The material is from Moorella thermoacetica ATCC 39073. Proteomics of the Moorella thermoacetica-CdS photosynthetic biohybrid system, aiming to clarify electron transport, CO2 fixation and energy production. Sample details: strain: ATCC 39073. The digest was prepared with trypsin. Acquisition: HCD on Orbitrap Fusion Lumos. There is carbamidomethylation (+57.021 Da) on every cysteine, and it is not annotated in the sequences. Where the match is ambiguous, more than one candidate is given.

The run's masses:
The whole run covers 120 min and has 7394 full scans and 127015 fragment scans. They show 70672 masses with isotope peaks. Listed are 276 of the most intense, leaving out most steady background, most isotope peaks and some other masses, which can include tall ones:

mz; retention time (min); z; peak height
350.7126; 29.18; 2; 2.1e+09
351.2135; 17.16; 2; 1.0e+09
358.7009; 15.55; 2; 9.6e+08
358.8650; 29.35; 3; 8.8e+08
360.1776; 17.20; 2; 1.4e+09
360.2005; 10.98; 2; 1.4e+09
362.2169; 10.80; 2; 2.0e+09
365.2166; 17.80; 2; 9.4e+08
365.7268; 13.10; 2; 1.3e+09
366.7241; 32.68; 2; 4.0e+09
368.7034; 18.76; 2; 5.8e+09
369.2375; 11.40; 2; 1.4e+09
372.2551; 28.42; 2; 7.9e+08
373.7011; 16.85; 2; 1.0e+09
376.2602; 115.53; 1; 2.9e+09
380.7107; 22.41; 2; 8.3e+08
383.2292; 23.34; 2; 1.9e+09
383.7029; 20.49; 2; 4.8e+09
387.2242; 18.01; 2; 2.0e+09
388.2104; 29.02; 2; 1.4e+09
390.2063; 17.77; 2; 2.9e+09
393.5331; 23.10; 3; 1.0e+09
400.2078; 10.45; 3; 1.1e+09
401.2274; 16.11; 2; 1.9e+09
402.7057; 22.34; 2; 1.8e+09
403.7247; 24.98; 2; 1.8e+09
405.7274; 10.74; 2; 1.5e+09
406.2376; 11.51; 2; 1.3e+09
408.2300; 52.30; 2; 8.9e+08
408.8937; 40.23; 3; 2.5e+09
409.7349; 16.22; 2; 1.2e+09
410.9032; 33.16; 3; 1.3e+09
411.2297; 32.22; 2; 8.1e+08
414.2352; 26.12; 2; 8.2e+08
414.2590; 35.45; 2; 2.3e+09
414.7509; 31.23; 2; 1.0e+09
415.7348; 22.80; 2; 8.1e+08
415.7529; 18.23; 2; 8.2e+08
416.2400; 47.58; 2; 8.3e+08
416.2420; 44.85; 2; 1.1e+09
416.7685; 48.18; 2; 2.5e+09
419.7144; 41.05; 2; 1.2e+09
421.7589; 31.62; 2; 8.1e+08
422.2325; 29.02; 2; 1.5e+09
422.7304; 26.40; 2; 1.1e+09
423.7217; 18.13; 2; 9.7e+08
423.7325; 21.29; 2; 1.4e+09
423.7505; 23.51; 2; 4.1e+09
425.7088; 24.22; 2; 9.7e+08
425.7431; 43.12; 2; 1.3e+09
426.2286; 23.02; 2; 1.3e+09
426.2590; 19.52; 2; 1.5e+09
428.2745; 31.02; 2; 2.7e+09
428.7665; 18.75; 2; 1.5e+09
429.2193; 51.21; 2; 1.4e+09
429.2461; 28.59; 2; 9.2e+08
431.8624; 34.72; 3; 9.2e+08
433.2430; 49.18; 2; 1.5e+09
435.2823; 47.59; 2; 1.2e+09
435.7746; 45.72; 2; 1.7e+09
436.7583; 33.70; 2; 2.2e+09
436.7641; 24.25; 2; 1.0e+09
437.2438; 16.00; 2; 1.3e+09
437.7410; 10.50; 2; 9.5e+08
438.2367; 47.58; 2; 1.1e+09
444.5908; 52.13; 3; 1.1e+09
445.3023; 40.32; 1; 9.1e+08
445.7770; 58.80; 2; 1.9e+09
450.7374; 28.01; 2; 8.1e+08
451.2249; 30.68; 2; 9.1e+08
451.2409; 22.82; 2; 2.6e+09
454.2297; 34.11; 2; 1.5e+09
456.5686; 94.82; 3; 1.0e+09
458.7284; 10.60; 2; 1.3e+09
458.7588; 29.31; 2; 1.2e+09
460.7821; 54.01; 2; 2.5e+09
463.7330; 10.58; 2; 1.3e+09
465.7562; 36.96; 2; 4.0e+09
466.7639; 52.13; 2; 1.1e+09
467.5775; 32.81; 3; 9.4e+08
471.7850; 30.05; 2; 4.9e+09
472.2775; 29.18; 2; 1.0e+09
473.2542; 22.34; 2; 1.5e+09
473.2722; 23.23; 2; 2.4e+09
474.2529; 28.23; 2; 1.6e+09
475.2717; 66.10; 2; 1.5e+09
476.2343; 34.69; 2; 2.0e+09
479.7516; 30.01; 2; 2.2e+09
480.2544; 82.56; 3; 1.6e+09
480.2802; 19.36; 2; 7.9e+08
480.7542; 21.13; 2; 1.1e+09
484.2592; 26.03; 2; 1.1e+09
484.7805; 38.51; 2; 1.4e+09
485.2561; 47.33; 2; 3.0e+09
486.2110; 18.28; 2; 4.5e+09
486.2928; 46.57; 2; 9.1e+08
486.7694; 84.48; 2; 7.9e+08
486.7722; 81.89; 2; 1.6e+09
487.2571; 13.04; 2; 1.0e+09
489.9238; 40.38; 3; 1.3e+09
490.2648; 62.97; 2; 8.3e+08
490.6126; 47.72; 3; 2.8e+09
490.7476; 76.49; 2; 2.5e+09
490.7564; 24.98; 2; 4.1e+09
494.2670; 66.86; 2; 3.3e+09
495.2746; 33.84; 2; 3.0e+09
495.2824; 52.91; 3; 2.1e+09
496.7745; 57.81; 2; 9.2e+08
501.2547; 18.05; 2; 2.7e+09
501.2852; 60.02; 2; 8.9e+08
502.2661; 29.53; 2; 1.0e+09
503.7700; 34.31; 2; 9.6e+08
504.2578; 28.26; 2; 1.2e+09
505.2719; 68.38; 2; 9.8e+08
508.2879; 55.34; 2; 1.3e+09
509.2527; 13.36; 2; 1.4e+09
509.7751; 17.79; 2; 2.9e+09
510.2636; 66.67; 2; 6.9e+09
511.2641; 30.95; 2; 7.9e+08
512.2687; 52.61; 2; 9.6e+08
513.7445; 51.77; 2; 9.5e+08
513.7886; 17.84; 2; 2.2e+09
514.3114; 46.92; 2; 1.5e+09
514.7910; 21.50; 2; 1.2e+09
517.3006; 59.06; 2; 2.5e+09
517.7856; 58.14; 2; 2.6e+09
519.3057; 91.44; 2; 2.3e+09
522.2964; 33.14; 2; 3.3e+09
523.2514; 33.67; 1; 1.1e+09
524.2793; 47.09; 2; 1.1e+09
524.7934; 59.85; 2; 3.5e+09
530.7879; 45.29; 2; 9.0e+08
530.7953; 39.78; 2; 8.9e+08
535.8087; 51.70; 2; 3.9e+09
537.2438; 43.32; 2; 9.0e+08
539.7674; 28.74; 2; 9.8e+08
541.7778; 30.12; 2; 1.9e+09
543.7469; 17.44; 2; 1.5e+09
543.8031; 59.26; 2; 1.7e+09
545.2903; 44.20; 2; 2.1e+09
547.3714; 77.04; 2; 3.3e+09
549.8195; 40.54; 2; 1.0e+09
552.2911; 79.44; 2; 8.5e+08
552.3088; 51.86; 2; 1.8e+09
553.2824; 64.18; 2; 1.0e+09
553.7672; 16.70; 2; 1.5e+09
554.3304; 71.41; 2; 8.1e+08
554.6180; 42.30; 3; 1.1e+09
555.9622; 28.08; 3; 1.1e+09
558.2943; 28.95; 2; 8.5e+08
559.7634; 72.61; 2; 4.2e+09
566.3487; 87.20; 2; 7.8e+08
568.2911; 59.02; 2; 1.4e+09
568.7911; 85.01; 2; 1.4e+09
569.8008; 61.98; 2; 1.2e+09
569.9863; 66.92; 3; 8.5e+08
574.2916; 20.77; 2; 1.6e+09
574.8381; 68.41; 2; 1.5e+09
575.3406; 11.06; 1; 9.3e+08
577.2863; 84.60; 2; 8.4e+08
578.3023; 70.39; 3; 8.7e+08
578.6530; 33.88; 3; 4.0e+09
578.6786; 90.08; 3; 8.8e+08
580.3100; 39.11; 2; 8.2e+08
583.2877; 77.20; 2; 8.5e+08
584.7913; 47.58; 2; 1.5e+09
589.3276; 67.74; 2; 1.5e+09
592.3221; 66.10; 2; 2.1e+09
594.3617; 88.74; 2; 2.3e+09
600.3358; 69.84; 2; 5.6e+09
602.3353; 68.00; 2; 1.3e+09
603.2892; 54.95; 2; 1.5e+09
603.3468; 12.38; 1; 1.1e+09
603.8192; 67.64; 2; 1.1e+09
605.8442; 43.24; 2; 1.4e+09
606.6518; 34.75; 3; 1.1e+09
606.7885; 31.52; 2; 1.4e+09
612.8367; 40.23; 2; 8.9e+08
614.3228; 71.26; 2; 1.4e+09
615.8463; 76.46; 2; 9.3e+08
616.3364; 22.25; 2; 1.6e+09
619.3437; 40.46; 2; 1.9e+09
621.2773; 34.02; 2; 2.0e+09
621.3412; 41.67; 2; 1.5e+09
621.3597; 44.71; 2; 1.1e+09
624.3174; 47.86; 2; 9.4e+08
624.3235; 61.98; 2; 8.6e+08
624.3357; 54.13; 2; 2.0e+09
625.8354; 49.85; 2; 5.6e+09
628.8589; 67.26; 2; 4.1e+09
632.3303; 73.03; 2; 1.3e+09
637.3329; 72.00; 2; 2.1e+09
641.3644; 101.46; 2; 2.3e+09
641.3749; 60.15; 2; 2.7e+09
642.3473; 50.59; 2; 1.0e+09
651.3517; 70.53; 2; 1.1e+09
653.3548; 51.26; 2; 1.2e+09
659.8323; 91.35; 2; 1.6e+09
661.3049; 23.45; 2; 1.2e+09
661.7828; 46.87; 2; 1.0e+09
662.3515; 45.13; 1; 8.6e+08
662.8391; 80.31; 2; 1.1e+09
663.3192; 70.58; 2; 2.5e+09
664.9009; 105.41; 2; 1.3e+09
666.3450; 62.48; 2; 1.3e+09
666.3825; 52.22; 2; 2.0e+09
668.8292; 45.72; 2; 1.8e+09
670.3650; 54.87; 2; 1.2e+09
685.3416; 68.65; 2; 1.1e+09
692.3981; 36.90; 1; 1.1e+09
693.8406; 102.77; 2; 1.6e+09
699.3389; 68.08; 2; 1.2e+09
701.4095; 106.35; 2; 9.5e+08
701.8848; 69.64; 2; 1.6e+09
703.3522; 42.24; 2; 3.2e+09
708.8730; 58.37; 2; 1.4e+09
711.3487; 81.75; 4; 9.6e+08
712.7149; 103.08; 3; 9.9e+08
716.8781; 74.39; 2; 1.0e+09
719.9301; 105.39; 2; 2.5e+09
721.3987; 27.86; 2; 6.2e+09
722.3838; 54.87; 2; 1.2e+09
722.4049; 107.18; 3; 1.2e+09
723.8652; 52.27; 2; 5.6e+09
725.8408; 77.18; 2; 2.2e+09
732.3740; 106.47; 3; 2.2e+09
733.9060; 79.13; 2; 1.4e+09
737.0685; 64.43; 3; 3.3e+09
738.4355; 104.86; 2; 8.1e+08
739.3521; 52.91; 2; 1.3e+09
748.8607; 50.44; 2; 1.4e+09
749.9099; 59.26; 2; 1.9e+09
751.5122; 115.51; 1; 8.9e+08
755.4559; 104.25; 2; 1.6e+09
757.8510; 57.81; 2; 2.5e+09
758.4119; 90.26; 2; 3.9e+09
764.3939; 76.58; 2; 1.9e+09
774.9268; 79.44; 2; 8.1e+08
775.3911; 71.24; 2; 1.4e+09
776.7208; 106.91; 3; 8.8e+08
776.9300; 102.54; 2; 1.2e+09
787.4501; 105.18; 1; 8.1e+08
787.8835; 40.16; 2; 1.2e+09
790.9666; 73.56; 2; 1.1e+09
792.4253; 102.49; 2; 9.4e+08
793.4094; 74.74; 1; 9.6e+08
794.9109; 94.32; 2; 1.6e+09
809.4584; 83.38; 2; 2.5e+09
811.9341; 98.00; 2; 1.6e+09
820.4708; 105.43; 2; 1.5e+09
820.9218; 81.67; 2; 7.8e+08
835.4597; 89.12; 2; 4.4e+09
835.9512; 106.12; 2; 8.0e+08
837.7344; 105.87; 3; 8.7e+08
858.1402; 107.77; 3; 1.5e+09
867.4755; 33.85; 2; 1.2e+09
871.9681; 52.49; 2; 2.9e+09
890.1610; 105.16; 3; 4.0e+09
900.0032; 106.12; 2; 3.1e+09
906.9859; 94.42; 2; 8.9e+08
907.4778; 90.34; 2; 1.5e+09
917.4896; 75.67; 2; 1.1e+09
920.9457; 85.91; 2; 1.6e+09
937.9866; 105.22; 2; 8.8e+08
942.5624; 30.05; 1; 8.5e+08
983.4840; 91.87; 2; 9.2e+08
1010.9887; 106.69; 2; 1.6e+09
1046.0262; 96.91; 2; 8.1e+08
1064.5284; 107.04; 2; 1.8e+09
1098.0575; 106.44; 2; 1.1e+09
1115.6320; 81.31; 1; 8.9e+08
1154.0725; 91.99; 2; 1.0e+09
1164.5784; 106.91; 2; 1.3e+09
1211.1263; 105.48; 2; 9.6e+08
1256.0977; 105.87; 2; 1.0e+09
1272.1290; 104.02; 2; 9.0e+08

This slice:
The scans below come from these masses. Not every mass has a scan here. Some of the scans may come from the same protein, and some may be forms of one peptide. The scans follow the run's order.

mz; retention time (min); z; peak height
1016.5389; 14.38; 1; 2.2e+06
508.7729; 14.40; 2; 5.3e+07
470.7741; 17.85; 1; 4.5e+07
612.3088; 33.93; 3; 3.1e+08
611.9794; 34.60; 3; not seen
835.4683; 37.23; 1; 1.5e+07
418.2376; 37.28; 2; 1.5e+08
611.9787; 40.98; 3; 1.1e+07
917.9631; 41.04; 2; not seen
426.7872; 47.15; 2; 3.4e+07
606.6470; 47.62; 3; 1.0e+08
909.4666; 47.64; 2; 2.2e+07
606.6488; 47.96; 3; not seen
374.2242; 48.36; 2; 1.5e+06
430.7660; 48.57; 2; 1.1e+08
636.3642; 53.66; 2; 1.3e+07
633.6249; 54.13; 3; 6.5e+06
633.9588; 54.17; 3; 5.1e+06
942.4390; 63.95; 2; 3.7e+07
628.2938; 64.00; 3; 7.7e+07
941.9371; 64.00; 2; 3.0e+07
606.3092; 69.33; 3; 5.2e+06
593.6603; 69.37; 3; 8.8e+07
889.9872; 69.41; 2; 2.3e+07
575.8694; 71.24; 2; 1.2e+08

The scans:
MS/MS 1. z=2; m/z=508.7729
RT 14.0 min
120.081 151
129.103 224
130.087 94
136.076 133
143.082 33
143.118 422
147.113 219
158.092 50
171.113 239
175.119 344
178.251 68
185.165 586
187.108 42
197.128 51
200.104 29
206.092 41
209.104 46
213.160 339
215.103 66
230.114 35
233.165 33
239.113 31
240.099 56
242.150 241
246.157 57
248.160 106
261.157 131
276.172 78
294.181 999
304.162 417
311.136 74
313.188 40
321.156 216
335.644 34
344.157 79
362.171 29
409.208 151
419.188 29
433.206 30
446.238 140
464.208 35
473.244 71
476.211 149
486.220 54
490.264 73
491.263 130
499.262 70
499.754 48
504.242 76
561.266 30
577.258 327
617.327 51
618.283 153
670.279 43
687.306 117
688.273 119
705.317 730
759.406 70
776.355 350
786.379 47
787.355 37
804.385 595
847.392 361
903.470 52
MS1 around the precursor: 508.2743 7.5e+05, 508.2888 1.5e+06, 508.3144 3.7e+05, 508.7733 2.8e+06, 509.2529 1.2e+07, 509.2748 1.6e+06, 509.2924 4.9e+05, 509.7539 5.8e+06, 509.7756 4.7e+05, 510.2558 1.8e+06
Proposed sequence: LVVSGDGQNK (secure, 99%)
Source protein: Large ribosomal subunit protein bL25 (rplY, Q2RMC2)
Labelled peaks:
y1: 147.11
y2: 261.16
y4: 446.24
y5: 561.27
y6: 618.28
y7: 705.32
y8: 804.39
b2: 213.16
y1-H2O: 129.10
y1-NH3: 130.09
y7-H2O: 687.31
y7-H2O++: 344.16
y8-H2O: 786.38
y8-NH3: 787.36
a2: 185.17
Probable co-eluting peptide: GLAAQTGDER, 2+, precursor 509.25. Ions: b2 171.11, y1 175.12, b3 242.15, y2 304.16, b4 313.19, y3 419.19, y4 476.21, y5 577.26, y7 776.36, y8 847.39

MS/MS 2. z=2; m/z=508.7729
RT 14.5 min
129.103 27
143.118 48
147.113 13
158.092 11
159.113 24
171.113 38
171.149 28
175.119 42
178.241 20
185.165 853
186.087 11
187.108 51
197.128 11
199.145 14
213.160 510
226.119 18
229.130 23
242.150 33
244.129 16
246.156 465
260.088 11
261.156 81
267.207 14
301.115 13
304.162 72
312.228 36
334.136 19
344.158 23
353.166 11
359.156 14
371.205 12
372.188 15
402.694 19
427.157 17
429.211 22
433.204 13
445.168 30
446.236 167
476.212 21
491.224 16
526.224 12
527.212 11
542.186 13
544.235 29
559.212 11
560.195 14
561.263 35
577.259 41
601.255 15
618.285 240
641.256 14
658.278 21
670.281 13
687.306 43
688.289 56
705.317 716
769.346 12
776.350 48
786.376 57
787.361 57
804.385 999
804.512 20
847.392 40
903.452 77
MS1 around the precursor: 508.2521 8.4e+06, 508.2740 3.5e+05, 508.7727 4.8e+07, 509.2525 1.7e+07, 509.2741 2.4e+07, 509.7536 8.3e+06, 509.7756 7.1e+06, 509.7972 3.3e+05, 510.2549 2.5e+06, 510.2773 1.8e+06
Same precursor as scan 1 and at about the same time. Recurring here: that scan's b2, y1, y2, y4, y5, y6, y7 and y8.
Proposed sequence: LVVSGDGQNK (secure, 99%)
Source protein: Large ribosomal subunit protein bL25 (rplY, Q2RMC2)
Labelled peaks:
y1: 147.11
y2: 261.16
y4: 446.24
y5: 561.26
y6: 618.29
y7: 705.32
y8: 804.39
y8++: 402.69
y9: 903.45
b2: 213.16
b3: 312.23
y1-H2O: 129.10
y2-NH3: 244.13
y3-H2O: 371.21
y3-NH3: 372.19
y4-NH3: 429.21
y5-NH3: 544.24
y6-NH3: 601.26
y7-H2O: 687.31
y7-NH3: 688.29
y7-H2O++: 344.16
y8-H2O: 786.38
y8-NH3: 787.36
a2: 185.17
int GQ-CO: 158.09
int VS-CO: 159.11
int VV-CO: 171.15
int GQ: 186.09
int VS: 187.11
int VV: 199.15
int SGD: 260.09
int DGQ: 301.12
int VSGD: 359.16
Probable co-eluting peptide: GLAAQTGDER, 2+, precursor 509.25. Ions: b2 171.11, y1 175.12, b3 242.15, y2 304.16, y4 476.21, y5 577.26, y7 776.35, y8 847.39

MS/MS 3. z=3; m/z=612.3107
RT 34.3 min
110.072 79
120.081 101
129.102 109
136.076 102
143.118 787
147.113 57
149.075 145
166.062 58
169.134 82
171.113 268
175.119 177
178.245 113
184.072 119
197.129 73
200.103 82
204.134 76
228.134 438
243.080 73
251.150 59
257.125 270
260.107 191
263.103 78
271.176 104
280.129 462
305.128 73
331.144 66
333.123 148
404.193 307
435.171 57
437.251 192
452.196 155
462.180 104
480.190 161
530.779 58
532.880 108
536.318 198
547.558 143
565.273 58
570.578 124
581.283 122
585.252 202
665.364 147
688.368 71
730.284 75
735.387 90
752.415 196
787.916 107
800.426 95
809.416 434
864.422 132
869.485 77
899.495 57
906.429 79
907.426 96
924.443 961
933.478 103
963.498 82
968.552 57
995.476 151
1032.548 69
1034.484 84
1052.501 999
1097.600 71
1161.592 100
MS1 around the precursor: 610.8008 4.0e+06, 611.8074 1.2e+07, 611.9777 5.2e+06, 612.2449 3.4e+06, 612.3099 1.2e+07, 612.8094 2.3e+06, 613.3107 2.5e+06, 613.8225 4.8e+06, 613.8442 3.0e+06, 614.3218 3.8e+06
Proposed sequence: MQAQTLEVTM(+15.99)RPEVGK isolated at M+1 (probable, 90%)
Source protein: Large ribosomal subunit protein bL25 (rplY, Q2RMC2)
Labelled peaks:
y1: 147.11
y2: 204.13
y8: 933.48
y9: 1032.55
y10: 1161.59
y12++: 688.37
y14++: 787.92
b2: 260.11
b3: 331.14
y1-H2O: 129.10
y8-CH4SO: 869.49
y9-CH4SO: 968.55
y10-CH4SO: 1097.60
b2-NH3: 243.08

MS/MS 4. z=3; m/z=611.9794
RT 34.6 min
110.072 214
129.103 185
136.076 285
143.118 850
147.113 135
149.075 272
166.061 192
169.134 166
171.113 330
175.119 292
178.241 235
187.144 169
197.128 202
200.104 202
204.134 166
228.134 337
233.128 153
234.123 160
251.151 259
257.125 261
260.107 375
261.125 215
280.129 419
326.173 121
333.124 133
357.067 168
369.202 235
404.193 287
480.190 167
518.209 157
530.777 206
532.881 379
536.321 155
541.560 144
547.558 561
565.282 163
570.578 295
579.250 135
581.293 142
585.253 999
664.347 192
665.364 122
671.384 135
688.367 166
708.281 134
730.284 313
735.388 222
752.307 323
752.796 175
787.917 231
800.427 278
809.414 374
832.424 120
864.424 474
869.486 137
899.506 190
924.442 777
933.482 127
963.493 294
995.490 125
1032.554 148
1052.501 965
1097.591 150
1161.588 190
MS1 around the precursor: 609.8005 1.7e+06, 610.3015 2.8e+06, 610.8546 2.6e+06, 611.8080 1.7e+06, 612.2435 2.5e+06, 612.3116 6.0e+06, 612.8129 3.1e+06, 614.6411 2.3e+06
Proposed sequence: MQAQTLEVTM(+15.99)RPEVGK (probable, 90%)
Source protein: Large ribosomal subunit protein bL25 (rplY, Q2RMC2)
Labelled peaks:
y1: 147.11
y2: 204.13
y7: 832.42
y8: 933.48
y9: 1032.55
y10: 1161.59
y10++: 581.29
y12++: 688.37
y14++: 787.92
b2: 260.11
y1-H2O: 129.10
y8-CH4SO: 869.49
y10-CH4SO: 1097.59

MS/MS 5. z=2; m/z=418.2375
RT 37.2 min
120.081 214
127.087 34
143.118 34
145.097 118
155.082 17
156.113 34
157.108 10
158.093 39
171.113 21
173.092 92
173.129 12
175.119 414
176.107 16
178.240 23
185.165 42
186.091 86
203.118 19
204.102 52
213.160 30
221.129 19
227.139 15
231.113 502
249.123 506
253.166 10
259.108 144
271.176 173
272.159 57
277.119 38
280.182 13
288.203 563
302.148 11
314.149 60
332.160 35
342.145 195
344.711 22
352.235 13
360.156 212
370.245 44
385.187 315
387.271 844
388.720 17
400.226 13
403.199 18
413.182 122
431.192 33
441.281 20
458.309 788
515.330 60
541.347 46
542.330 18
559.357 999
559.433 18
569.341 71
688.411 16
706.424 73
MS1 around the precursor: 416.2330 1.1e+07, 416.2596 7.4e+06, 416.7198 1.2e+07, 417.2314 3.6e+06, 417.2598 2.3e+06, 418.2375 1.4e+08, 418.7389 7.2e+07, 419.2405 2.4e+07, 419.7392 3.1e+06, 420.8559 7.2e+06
Proposed sequence: EFTAVIR (probable, 95%)
Source protein: Large ribosomal subunit protein bL25 (rplY, Q2RMC2)
Labelled peaks:
y1: 175.12
y2: 288.20
y3: 387.27
y4: 458.31
y5: 559.36
y5++: 280.18
y6: 706.42
b2: 277.12
y1-H2O: 157.11
y1-NH3: 158.09
y2-NH3: 271.18
y3-NH3: 370.25
y4-NH3: 441.28
y5-H2O: 541.35
y5-NH3: 542.33
y6-H2O: 688.41
y6-H2O++: 344.71
b2-H2O: 259.11
b3-H2O: 360.16
b4-H2O: 431.19
a2: 249.12
int AV-CO: 143.12
int TA-CO: 145.10
int TA-H2O: 155.08
int AV: 171.11
int TA: 173.09
int VI-CO: 185.17
int VI: 213.16
int TAV: 272.16
Imm-F: 120.08

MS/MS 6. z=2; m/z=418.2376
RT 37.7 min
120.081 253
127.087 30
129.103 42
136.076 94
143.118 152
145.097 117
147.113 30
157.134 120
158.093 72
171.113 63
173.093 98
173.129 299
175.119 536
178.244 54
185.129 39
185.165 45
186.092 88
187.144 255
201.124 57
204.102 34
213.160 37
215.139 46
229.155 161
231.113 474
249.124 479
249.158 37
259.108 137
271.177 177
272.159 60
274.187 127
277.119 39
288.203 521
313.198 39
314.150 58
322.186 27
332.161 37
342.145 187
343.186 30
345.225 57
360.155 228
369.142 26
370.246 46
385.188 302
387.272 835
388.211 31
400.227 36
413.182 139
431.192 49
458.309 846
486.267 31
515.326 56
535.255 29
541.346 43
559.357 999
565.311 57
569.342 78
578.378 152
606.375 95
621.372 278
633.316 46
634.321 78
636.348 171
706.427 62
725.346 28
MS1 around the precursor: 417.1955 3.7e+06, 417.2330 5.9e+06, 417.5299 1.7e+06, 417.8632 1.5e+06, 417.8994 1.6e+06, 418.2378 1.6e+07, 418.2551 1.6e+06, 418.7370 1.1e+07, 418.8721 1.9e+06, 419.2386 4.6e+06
The same precursor as scan 5 and at about the same time. The peaks in common include that scan's b2, y1, y2, y3, y4, y5 and y6.
Proposed sequence: EFTAVIR (secure, 98%)
Source protein: Large ribosomal subunit protein bL25 (rplY, Q2RMC2)
Labelled peaks:
y1: 175.12
y2: 288.20
y3: 387.27
y4: 458.31
y5: 559.36
y6: 706.43
b2: 277.12
y1-NH3: 158.09
y2-NH3: 271.18
y3-NH3: 370.25
y5-H2O: 541.35
b2-H2O: 259.11
b3-H2O: 360.16
b4-H2O: 431.19
a2: 249.12
int AV-CO: 143.12
int TA-CO: 145.10
int AV: 171.11
int TA: 173.09
int VI-CO: 185.17
int VI: 213.16
int TAV: 272.16
Imm-F: 120.08

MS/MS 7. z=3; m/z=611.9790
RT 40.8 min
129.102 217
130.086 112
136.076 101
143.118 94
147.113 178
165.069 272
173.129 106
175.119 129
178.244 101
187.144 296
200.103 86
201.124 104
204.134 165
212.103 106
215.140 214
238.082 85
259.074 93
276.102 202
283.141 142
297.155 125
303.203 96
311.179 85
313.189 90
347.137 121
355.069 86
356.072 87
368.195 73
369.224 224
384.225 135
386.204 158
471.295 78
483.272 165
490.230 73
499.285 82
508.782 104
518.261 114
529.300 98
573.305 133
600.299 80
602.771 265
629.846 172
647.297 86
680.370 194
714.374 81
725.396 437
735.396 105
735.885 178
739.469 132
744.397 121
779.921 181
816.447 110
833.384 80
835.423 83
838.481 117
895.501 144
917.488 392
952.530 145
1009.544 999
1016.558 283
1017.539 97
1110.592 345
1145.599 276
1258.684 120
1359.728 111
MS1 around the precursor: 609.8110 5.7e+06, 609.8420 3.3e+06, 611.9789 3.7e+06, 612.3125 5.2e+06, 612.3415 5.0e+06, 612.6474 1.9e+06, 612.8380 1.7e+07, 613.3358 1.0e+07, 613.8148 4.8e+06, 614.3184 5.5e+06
Proposed sequence: M(+15.99)QAQTLEVTMRPEVGK (secure, 99%)
Source protein: Large ribosomal subunit protein bL25 (rplY, Q2RMC2)
Labelled peaks:
y1: 147.11
y2: 204.13
y3: 303.20
y5: 529.30
y7: 816.45
y8: 917.49
y9: 1016.56
y9++: 508.78
y10: 1145.60
y10++: 573.31
y11: 1258.68
y11++: 629.85
y12: 1359.73
y12++: 680.37
y13++: 744.40
y14++: 779.92
b2: 276.10
b3: 347.14
y1-H2O: 129.10
y1-NH3: 130.09
y13-H2O++: 735.40
y13-NH3++: 735.89
b2-CH4SO: 212.10
b2-NH3: 259.07
b3-CH4SO: 283.14

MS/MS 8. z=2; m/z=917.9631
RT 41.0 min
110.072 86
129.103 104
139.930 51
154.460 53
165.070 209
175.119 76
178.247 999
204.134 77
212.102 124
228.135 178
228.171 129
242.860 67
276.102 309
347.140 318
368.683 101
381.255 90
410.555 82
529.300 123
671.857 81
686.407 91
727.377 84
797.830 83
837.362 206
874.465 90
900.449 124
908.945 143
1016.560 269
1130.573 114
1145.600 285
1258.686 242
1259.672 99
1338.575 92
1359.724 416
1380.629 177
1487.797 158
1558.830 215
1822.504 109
Proposed sequence: M(+15.99)QAQTLEVTMRPEVGK isolated at M+1 (secure, 99%)
Source protein: Large ribosomal subunit protein bL25 (rplY, Q2RMC2)
Labelled peaks:
y2: 204.13
y5: 529.30
y9: 1016.56
y10: 1145.60
y11: 1258.69
y12: 1359.72
y13: 1487.80
y14: 1558.83
b2: 276.10
b3: 347.14
y1-H2O: 129.10
y12-NH3++: 671.86
b2-CH4SO: 212.10
prec-NH3++: 908.95

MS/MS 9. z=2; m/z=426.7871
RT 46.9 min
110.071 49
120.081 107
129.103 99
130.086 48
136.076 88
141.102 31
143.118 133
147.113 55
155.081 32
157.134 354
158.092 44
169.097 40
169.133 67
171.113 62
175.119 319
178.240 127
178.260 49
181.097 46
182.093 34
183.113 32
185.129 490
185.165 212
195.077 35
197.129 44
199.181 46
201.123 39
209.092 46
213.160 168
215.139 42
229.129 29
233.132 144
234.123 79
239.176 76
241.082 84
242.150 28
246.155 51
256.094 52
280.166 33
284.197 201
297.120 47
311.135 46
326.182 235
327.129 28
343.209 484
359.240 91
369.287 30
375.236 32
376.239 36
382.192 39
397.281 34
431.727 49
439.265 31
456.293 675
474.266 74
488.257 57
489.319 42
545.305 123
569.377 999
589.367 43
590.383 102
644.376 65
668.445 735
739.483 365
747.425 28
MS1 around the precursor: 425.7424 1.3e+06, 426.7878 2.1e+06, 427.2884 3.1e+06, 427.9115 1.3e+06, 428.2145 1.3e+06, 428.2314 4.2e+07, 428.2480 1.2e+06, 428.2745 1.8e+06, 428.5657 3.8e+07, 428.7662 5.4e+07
Proposed sequence: LAVIIPAR (secure, 99%)
Source protein: Large ribosomal subunit protein bL25 (rplY, Q2RMC2)
Labelled peaks:
y1: 175.12
y2: 246.16
y3: 343.21
y4: 456.29
y5: 569.38
y6: 668.45
y7: 739.48
b2: 185.13
b3: 284.20
b4: 397.28
y1-NH3: 158.09
y2-NH3: 229.13
y3-NH3: 326.18
y4-NH3: 439.27
a2: 157.13
a4: 369.29
int PA-CO: 141.10
int AV-CO: 143.12
int PA: 169.10
int AV: 171.11
int VI-CO: 185.17
int VI: 213.16

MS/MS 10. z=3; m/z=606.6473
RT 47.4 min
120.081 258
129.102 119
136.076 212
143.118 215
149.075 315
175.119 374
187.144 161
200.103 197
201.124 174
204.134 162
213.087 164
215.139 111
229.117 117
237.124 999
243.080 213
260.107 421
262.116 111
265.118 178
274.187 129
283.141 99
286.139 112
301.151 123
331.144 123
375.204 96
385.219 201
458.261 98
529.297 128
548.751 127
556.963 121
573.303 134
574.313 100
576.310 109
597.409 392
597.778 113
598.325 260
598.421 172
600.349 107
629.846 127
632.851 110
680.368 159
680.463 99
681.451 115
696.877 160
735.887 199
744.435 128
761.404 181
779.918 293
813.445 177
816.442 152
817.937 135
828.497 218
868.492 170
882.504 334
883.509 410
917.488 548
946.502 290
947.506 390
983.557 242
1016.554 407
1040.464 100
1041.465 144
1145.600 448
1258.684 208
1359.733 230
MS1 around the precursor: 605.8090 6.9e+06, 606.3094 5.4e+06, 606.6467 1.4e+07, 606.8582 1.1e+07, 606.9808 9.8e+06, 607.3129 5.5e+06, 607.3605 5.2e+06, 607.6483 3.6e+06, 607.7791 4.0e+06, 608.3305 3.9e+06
Relative to scan 7, this peptide measures about 16.00 Da lighter. Shared peaks include that scan's y9, y10, y10++, y11, y11++, y12, y12++ and y14++. Shifted by that mass: scan 7's b2 to 260.11, b3 to 331.14.
Proposed sequence: MQAQTLEVTMRPEVGK (secure, 99%)
Source protein: Large ribosomal subunit protein bL25 (rplY, Q2RMC2)
Labelled peaks:
y2: 204.13
y5: 529.30
y7: 816.44
y8: 917.49
y9: 1016.55
y10: 1145.60
y10++: 573.30
y11: 1258.68
y11++: 629.85
y12: 1359.73
y12++: 680.37
y14++: 779.92
b2: 260.11
b3: 331.14
y1-H2O: 129.10
y13-NH3++: 735.89
b2-NH3: 243.08
int AQT-H2O: 283.14
int EVG: 286.14
int AQT: 301.15

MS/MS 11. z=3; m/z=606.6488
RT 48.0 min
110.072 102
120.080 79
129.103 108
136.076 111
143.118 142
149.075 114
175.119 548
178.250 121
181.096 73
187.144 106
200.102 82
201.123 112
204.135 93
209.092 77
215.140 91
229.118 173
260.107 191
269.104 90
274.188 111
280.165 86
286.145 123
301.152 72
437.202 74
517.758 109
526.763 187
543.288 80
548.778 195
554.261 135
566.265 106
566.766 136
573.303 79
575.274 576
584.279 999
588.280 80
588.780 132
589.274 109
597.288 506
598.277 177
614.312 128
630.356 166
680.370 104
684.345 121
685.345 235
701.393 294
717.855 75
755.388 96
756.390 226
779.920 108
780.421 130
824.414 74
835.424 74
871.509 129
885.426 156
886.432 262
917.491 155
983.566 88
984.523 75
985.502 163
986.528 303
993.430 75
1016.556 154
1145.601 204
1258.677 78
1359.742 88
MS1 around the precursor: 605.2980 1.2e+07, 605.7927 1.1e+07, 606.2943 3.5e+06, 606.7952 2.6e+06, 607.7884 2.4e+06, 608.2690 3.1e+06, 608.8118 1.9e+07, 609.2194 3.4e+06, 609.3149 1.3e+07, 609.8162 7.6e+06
Same precursor as scan 10. Shared peaks include scan 10's y8, y9, y10, y10++, y11, y12, y12++ and y14++.
Proposed sequence: MQAQTLEVTMRPEVGK (probable, 90%)
Source protein: Large ribosomal subunit protein bL25 (rplY, Q2RMC2)
Labelled peaks:
y2: 204.14
y8: 917.49
y9: 1016.56
y10: 1145.60
y10++: 573.30
y11: 1258.68
y12: 1359.74
y12++: 680.37
y14++: 779.92
b2: 260.11
y1-H2O: 129.10
y15-NH3++: 835.42
y14++ isotope: 780.42

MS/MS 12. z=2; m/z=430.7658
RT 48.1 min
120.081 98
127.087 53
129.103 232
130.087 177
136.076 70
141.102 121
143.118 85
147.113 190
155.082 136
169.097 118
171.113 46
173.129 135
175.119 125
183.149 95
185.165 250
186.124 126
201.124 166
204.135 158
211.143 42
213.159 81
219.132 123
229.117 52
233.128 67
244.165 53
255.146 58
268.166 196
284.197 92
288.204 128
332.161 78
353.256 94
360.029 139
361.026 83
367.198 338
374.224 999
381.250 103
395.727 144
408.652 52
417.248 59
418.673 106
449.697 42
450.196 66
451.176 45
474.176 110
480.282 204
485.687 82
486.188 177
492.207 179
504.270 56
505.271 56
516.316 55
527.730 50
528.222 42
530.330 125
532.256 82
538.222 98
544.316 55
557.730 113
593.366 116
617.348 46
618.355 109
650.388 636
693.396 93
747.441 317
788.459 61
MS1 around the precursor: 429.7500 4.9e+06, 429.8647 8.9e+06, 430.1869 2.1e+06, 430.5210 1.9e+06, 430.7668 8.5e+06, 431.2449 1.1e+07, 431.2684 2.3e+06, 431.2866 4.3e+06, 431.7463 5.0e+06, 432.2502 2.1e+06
Proposed sequence: LPGIIYGK (secure, 99%)
Source protein: Large ribosomal subunit protein bL25 (rplY, Q2RMC2)
Labelled peaks:
y1: 147.11
y2: 204.14
y3: 367.20
y4: 480.28
y5: 593.37
y6: 650.39
y7: 747.44
y7++: 374.22
b2: 211.14
b3: 268.17
b4: 381.25
y1-H2O: 129.10
y1-NH3: 130.09
y2-H2O: 186.12
a2: 183.15
a4: 353.26
int PG-CO: 127.09
int GI-CO: 143.12
int PG: 155.08
int GI: 171.11
int GII: 284.20
int PGIIY: 544.32
Imm-Y: 136.08

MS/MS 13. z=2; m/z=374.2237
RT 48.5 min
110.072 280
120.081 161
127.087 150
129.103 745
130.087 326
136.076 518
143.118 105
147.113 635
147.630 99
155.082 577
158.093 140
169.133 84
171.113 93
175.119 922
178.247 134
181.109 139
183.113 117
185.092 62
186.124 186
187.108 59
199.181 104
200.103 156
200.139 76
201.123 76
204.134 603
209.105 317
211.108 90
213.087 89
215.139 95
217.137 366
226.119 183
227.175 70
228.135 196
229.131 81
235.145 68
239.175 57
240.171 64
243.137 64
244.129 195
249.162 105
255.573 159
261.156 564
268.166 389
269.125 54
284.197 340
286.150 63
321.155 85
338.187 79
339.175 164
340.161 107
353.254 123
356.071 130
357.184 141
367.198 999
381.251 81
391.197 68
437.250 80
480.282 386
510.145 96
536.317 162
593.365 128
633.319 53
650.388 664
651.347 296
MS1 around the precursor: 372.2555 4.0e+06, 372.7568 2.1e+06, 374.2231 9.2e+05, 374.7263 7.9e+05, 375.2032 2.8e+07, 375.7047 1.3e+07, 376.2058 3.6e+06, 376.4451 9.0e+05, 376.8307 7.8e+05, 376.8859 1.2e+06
Compared with scan 12, the neutral mass is about 113.08 Da lighter. The peaks in common include that scan's y1, y2, y3, y4, y5 and y6. Moved by the same mass: scan 12's b3 to 155.08 (b2 here), b4 to 268.17 (b3 here).
Proposed sequence: PGIIYGK (secure, 99%)
Source protein: Large ribosomal subunit protein bL25 (rplY, Q2RMC2)
Labelled peaks:
y1: 147.11
y2: 204.13
y3: 367.20
y4: 480.28
y5: 593.37
y6: 650.39
b2: 155.08
b3: 268.17
b4: 381.25
y1-H2O: 129.10
y1-NH3: 130.09
y2-H2O: 186.12
y2-NH3: 187.11
a2: 127.09
a3: 240.17
a4: 353.25
int GII: 284.20
Imm-Y: 136.08

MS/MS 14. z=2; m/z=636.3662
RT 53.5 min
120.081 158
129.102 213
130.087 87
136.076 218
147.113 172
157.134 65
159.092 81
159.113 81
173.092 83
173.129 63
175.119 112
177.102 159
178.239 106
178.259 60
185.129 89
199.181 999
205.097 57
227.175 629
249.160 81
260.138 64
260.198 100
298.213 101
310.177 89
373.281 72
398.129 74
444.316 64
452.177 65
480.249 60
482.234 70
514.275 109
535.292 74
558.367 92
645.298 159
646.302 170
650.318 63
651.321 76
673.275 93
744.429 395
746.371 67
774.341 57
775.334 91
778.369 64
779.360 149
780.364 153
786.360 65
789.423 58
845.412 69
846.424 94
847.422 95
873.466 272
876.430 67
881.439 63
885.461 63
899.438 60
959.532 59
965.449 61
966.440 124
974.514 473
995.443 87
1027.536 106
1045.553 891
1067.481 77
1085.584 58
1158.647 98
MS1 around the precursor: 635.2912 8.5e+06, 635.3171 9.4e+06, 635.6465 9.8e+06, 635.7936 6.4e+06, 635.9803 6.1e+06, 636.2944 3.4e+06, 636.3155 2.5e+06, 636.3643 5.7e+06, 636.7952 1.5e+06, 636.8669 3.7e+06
Proposed sequence: ILATEGENALLK (secure, 99%)
Source protein: Large ribosomal subunit protein bL25 (rplY, Q2RMC2)
Labelled peaks:
y1: 147.11
y2: 260.20
y3: 373.28
y4: 444.32
y5: 558.37
y7: 744.43
y8: 873.47
y9: 974.51
y10: 1045.55
y11: 1158.65
b2: 227.18
b3: 298.21
b9: 899.44
y1-H2O: 129.10
y1-NH3: 130.09
y10-H2O: 1027.54
y10-H2O++: 514.28
b9-H2O: 881.44
a2: 199.18
int LA-CO: 157.13
int AT: 173.09
int LA: 185.13

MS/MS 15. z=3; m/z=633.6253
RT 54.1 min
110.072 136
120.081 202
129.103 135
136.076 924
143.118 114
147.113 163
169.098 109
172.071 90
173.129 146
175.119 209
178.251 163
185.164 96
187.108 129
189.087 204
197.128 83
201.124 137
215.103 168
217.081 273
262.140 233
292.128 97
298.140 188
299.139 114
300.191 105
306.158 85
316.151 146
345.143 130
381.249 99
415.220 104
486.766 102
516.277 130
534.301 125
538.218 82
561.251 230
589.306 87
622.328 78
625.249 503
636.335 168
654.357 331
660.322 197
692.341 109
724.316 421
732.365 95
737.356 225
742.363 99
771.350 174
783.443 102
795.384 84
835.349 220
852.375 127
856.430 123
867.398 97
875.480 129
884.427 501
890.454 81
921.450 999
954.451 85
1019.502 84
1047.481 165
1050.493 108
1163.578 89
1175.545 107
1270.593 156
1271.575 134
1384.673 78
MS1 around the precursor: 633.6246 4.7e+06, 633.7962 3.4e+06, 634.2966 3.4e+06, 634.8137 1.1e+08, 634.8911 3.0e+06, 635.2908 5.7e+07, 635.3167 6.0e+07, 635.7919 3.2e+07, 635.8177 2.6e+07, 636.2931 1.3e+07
Proposed sequence: GNLTHVDFYQVSM(+15.99)EDK (secure, 99%)
Source protein: Large ribosomal subunit protein bL25 (rplY, Q2RMC2)
Labelled peaks:
y1: 147.11
y2: 262.14
y4: 538.22
y5: 625.25
y6: 724.32
y7: 852.38
b2: 172.07
b6: 622.33
b7: 737.36
b8: 884.43
b9: 1047.48
b10: 1175.55
y1-H2O: 129.10
y5-CH4SO: 561.25
y6-CH4SO: 660.32
y7-NH3: 835.35
b8-NH3: 867.40
a8: 856.43
Imm-H: 110.07
Imm-F: 120.08
Imm-Y: 136.08

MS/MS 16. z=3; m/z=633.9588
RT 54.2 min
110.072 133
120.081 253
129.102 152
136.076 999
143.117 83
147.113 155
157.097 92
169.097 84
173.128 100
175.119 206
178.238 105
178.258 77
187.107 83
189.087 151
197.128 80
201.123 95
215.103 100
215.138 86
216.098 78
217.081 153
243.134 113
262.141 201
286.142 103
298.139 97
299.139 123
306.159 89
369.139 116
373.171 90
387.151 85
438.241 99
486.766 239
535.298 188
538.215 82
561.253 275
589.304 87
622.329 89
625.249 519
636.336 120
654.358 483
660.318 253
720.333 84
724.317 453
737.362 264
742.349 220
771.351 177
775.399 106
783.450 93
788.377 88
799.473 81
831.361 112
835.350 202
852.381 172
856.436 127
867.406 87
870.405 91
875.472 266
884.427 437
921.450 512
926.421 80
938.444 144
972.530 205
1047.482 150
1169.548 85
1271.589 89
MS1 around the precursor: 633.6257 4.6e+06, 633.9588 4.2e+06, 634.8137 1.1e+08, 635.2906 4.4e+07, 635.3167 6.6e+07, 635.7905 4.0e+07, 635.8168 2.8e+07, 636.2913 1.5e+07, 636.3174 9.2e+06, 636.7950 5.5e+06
Proposed sequence: GNLTHVDFYQVSM(+15.99)EDK isolated at M+1 (secure, 99%)
Source protein: Large ribosomal subunit protein bL25 (rplY, Q2RMC2)
Labelled peaks:
y1: 147.11
y2: 262.14
y4: 538.22
y5: 625.25
y6: 724.32
y7: 852.38
b6: 622.33
b7: 737.36
b8: 884.43
b9: 1047.48
y1-H2O: 129.10
y3-H2O: 373.17
y5-CH4SO: 561.25
y6-CH4SO: 660.32
y7-CH4SO: 788.38
y7-NH3: 835.35
b7-NH3: 720.33
b8-NH3: 867.41
a8: 856.44
Imm-H: 110.07
Imm-F: 120.08
Imm-Y: 136.08

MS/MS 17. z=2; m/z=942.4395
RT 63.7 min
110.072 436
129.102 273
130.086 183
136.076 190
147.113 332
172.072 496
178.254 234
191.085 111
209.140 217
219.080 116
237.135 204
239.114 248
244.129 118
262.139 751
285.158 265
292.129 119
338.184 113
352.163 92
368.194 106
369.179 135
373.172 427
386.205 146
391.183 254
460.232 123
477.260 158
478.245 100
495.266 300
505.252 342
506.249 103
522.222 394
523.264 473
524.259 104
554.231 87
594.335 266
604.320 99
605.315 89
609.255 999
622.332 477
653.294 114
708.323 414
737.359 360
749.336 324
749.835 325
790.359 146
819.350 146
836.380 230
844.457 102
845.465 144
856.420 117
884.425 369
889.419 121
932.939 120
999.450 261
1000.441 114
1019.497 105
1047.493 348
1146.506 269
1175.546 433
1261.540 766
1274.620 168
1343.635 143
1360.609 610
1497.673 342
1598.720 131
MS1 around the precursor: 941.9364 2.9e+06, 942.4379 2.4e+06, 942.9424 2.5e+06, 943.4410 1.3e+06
Proposed sequence: GNLTHVDFYQVSMEDK isolated at M+1 (secure, 99%)
Source protein: Large ribosomal subunit protein bL25 (rplY, Q2RMC2)
Labelled peaks:
y1: 147.11
y2: 262.14
y3: 391.18
y4: 522.22
y5: 609.26
y6: 708.32
y7: 836.38
y8: 999.45
y9: 1146.51
y10: 1261.54
y11: 1360.61
y12: 1497.67
y12++: 749.34
y13: 1598.72
b2: 172.07
b3: 285.16
b4: 386.21
b5: 523.26
b6: 622.33
b7: 737.36
b8: 884.43
b9: 1047.49
b10: 1175.55
b11: 1274.62
y1-H2O: 129.10
y1-NH3: 130.09
y2-H2O: 244.13
y3-H2O: 373.17
y7-NH3: 819.35
b4-H2O: 368.19
b4-NH3: 369.18
b5-H2O: 505.25
b6-H2O: 604.32
b6-NH3: 605.32
b12-H2O: 1343.64
a5: 495.27
a6: 594.34
a9: 1019.50
prec-H2O++: 932.94
int SM-CO: 191.09
int HV-CO: 209.14
int SM: 219.08
int HV: 237.14
int TH: 239.11
int YQ: 292.13
int THV: 338.18
int HVD: 352.16
Imm-H: 110.07
Imm-Y: 136.08
y12++ isotope: 749.84

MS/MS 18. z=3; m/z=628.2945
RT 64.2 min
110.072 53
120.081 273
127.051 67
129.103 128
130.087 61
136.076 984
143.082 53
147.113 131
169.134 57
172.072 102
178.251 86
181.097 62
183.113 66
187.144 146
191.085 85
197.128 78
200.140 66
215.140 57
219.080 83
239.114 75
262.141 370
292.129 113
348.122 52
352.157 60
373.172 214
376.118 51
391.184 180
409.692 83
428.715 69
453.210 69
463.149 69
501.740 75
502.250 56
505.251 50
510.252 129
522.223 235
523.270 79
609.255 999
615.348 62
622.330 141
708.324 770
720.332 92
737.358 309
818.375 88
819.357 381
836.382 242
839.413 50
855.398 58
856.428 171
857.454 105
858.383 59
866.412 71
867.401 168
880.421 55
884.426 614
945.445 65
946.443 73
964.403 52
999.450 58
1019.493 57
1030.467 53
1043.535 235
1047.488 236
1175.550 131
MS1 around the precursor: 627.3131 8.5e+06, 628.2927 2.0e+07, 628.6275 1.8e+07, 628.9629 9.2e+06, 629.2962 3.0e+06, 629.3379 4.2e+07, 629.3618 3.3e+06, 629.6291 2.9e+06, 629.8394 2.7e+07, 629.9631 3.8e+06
Relative to scan 15, the neutral mass is about 15.99 Da lighter. The peaks in common include that scan's b2, b6, b7, b8, b9, b10, y1 and y2. Moved by the same mass: scan 15's y4 to 522.22, y5 to 609.26, y6 to 708.32, y7 to 836.38.
Proposed sequence: GNLTHVDFYQVSMEDK (secure, 99%)
Source protein: Large ribosomal subunit protein bL25 (rplY, Q2RMC2)
Labelled peaks:
y1: 147.11
y2: 262.14
y3: 391.18
y4: 522.22
y5: 609.26
y6: 708.32
y7: 836.38
y8: 999.45
b2: 172.07
b6: 622.33
b7: 737.36
b8: 884.43
b9: 1047.49
b10: 1175.55
y1-H2O: 129.10
y1-NH3: 130.09
y3-H2O: 373.17
y7-H2O: 818.38
y7-NH3: 819.36
y7-H2O++: 409.69
b5-H2O: 505.25
b7-NH3: 720.33
b8-H2O: 866.41
b8-NH3: 867.40
b9-NH3: 1030.47
a8: 856.43
a9: 1019.49
int LT-CO: 187.14
int SM-CO: 191.09
int LT-H2O: 197.13
int LT: 215.14
int SM: 219.08
int TH: 239.11
int YQ: 292.13
int SME: 348.12
int MED: 376.12
int THVD: 453.21
int SMED: 463.15
Imm-H: 110.07
Imm-F: 120.08
Imm-Y: 136.08

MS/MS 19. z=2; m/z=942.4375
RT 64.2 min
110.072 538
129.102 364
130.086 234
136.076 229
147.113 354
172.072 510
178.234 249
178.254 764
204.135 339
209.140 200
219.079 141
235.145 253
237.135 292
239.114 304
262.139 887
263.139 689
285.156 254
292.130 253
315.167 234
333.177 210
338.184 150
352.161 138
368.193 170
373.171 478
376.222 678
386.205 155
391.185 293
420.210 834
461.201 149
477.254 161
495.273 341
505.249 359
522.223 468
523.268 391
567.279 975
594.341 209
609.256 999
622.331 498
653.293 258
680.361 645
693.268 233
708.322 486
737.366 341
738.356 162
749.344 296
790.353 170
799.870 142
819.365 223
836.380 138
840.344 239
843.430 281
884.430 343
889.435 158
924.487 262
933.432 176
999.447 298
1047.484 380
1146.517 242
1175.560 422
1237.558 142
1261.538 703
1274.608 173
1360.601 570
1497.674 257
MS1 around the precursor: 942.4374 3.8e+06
Proposed sequence: GNLTHVDFYQVSMEDK isolated at M+1 (secure, 99%)
Source protein: Large ribosomal subunit protein bL25 (rplY, Q2RMC2)
Labelled peaks:
y1: 147.11
y2: 262.14
y3: 391.19
y4: 522.22
y5: 609.26
y6: 708.32
y7: 836.38
y8: 999.45
y9: 1146.52
y10: 1261.54
y11: 1360.60
y12: 1497.67
y12++: 749.34
y13++: 799.87
b2: 172.07
b3: 285.16
b4: 386.21
b5: 523.27
b6: 622.33
b7: 737.37
b8: 884.43
b9: 1047.48
b10: 1175.56
b11: 1274.61
y1-H2O: 129.10
y1-NH3: 130.09
y3-H2O: 373.17
y7-NH3: 819.37
b4-H2O: 368.19
b5-H2O: 505.25
a6: 594.34
prec-NH3++: 933.43
int HV-CO: 209.14
int SM: 219.08
int HV: 237.14
int TH: 239.11
int YQ: 292.13
int QVS: 315.17
int THV: 338.18
int HVD: 352.16
Imm-H: 110.07
Imm-Y: 136.08

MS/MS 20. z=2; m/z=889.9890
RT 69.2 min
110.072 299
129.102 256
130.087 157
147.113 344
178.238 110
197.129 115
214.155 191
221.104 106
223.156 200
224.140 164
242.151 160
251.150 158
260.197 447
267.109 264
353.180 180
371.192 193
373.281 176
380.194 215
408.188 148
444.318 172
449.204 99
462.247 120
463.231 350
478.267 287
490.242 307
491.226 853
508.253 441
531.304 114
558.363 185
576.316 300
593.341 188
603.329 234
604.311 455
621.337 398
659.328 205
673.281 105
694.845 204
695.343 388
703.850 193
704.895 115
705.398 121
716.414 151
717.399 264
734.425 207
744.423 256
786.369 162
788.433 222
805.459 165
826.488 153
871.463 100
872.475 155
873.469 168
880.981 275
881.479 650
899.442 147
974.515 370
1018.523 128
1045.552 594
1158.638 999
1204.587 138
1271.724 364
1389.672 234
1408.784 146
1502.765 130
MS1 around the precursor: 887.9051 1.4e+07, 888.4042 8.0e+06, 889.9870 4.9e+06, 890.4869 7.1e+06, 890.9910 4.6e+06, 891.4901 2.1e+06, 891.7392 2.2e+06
Compared with scan 14, the neutral mass is about 507.25 Da heavier. Recurring here: that scan's y3, y4, y5, y7, y8, y9, y10 and y11. Shifted by that mass: that scan's b2 to 734.43 (b6 here), b3 to 805.46 (b7 here).
Proposed sequence: QLEHILATEGENALLK (secure, 99%)
Source protein: Large ribosomal subunit protein bL25 (rplY, Q2RMC2)
Labelled peaks:
y1: 147.11
y2: 260.20
y3: 373.28
y4: 444.32
y5: 558.36
y7: 744.42
y8: 873.47
y9: 974.52
y10: 1045.55
y11: 1158.64
y12: 1271.72
y13: 1408.78
y13++: 704.90
b2: 242.15
b3: 371.19
b4: 508.25
b5: 621.34
b6: 734.43
b7: 805.46
b13++: 703.85
y1-H2O: 129.10
y1-NH3: 130.09
b2-H2O: 224.14
b3-H2O: 353.18
b4-H2O: 490.24
b4-NH3: 491.23
b5-H2O: 603.33
b5-NH3: 604.31
b6-H2O: 716.41
b6-NH3: 717.40
b7-NH3: 788.43
b9-NH3: 1018.52
b11-NH3: 1204.59
b12-H2O++: 659.33
b13-NH3: 1389.67
b13-H2O++: 694.85
b13-NH3++: 695.34
a2: 214.16
a5: 593.34
prec-H2O++: 880.98
prec-NH3++: 881.48
int HI-CO: 223.16
int HI: 251.15
int EH: 267.11
int LEH: 380.19
Imm-H: 110.07
y13++ isotope: 705.40

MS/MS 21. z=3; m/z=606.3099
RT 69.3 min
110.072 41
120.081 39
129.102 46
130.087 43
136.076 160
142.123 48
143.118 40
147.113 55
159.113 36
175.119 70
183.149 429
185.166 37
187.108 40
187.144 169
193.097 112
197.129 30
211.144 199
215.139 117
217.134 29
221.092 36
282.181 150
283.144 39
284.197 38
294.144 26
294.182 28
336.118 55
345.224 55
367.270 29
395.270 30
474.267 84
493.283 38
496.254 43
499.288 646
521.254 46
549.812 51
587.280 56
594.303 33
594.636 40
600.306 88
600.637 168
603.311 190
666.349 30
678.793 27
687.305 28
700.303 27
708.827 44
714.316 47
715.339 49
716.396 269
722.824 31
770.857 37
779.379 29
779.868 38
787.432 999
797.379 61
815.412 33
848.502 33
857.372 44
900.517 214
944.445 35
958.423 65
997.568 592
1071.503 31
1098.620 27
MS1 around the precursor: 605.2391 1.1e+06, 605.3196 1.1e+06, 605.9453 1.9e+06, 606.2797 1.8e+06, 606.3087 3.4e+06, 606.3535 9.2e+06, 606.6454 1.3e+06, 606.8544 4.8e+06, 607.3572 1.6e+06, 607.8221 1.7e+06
Proposed sequence: not identified

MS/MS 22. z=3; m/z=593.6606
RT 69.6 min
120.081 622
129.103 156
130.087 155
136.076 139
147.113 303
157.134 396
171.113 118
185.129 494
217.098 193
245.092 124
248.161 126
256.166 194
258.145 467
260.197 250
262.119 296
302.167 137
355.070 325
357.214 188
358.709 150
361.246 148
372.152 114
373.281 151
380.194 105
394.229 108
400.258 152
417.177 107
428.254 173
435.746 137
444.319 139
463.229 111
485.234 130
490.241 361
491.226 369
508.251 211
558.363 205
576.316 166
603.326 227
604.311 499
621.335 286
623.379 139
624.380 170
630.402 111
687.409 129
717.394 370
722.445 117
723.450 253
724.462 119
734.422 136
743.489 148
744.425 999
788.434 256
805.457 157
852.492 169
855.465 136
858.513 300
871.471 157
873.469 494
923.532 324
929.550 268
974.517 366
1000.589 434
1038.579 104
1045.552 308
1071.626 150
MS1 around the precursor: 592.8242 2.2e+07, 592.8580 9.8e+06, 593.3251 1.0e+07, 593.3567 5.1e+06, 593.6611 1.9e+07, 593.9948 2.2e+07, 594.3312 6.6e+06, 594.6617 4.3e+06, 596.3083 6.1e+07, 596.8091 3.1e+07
Same neutral mass as scan 20, at another charge and at about the same time. The peaks in common include that scan's y2, y3, y4, y5, y7, y8, y9 and y10.
Proposed sequence: QLEHILATEGENALLK (secure, 99%)
Source protein: Large ribosomal subunit protein bL25 (rplY, Q2RMC2)
Labelled peaks:
y1: 147.11
y2: 260.20
y3: 373.28
y4: 444.32
y5: 558.36
y6: 687.41
y7: 744.43
y8: 873.47
y9: 974.52
y10: 1045.55
b4: 508.25
b5: 621.34
b6: 734.42
b7: 805.46
y1-H2O: 129.10
y1-NH3: 130.09
y8-H2O: 855.47
b4-H2O: 490.24
b4-NH3: 491.23
b5-H2O: 603.33
b5-NH3: 604.31
b5-H2O++: 302.17
b6-NH3: 717.39
b6-H2O++: 358.71
b7-NH3: 788.43
b7-H2O++: 394.23
int LA-CO: 157.13
int LA: 185.13
int GENA: 372.15
int LEH: 380.19

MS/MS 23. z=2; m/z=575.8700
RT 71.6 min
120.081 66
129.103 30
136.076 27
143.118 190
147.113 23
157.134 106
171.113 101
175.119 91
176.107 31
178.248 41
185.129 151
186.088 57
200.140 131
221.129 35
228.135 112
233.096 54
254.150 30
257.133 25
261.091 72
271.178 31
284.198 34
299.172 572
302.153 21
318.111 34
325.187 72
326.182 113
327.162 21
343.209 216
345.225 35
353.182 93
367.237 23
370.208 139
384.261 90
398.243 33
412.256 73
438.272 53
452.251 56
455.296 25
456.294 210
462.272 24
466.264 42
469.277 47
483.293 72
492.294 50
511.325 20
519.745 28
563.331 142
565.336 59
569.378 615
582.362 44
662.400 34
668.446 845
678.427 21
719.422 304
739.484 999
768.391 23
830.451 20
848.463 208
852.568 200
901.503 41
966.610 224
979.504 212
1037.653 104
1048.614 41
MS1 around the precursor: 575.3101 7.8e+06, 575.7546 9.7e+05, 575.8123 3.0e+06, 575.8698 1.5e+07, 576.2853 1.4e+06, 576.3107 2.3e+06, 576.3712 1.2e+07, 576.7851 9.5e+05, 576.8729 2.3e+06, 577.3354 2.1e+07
Against scan 9, the neutral mass is about 298.17 Da heavier. The peaks in common include that scan's b2, y1, y3, y4, y5, y6 and y7. Moved by the same mass: that scan's b3 to 582.36 (b6 here).
Proposed sequence: IANLAVIIPAR (secure, 99%)
Source protein: Large ribosomal subunit protein bL25 (rplY, Q2RMC2)
Labelled peaks:
y1: 175.12
y3: 343.21
y4: 456.29
y5: 569.38
y6: 668.45
y7: 739.48
y8: 852.57
y9: 966.61
y10: 1037.65
b2: 185.13
b3: 299.17
b4: 412.26
b5: 483.29
b6: 582.36
y3-NH3: 326.18
b5-NH3: 466.26
b6-NH3: 565.34
a2: 157.13
a3: 271.18
a4: 384.26
a5: 455.30
int AN: 186.09
int NL-CO: 200.14
int NL: 228.14
int LAV: 284.20
int ANLA: 370.21
int NLAV: 398.24
Probable co-eluting peptide: AVMEGVAFGLR, 2+, precursor 575.31. Ions: b2 171.11, b3 302.15, y3 345.23, y4 492.29, y5 563.33, y6 662.40, y7 719.42, y8 848.46, y9 979.50

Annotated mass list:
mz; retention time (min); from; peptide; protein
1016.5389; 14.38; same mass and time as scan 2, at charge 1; LVVSGDGQNK; rplY
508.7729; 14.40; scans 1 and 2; LVVSGDGQNK; rplY
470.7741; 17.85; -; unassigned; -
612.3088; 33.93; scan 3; MQAQTLEVTM(+15.99)RPEVGK isolated at M+1; rplY
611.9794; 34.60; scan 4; MQAQTLEVTM(+15.99)RPEVGK; rplY
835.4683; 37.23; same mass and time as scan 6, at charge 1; EFTAVIR; rplY
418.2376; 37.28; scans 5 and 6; EFTAVIR; rplY
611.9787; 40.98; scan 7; M(+15.99)QAQTLEVTMRPEVGK; rplY
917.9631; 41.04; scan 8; M(+15.99)QAQTLEVTMRPEVGK isolated at M+1; rplY
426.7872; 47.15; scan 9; LAVIIPAR; rplY
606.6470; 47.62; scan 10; MQAQTLEVTMRPEVGK; rplY
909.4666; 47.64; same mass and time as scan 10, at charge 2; MQAQTLEVTMRPEVGK; rplY
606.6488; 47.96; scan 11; MQAQTLEVTMRPEVGK; rplY
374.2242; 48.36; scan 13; PGIIYGK; rplY
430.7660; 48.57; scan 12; LPGIIYGK; rplY
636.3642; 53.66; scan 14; ILATEGENALLK; rplY
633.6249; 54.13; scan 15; GNLTHVDFYQVSM(+15.99)EDK; rplY
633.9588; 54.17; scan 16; GNLTHVDFYQVSM(+15.99)EDK isolated at M+1; rplY
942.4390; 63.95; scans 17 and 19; GNLTHVDFYQVSMEDK isolated at M+1; rplY
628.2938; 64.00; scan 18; GNLTHVDFYQVSMEDK; rplY
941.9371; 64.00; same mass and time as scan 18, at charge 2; GNLTHVDFYQVSMEDK; rplY
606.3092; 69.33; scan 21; unassigned; -
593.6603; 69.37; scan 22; QLEHILATEGENALLK; rplY
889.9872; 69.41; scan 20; QLEHILATEGENALLK; rplY
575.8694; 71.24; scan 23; IANLAVIIPAR; rplY

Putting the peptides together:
- Scans 1, 2, 3, 4, 5, 6, 7, 8, 9, 10, 11, 12, 13, 14, 15, 16, 17, 18, 19, 20, 22 and 23: 10 peptides of Large ribosomal subunit protein bL25 (rplY, Q2RMC2). These scans cover residues 1-16, 28-35, 37-80 and 89-104 of its 208 residues.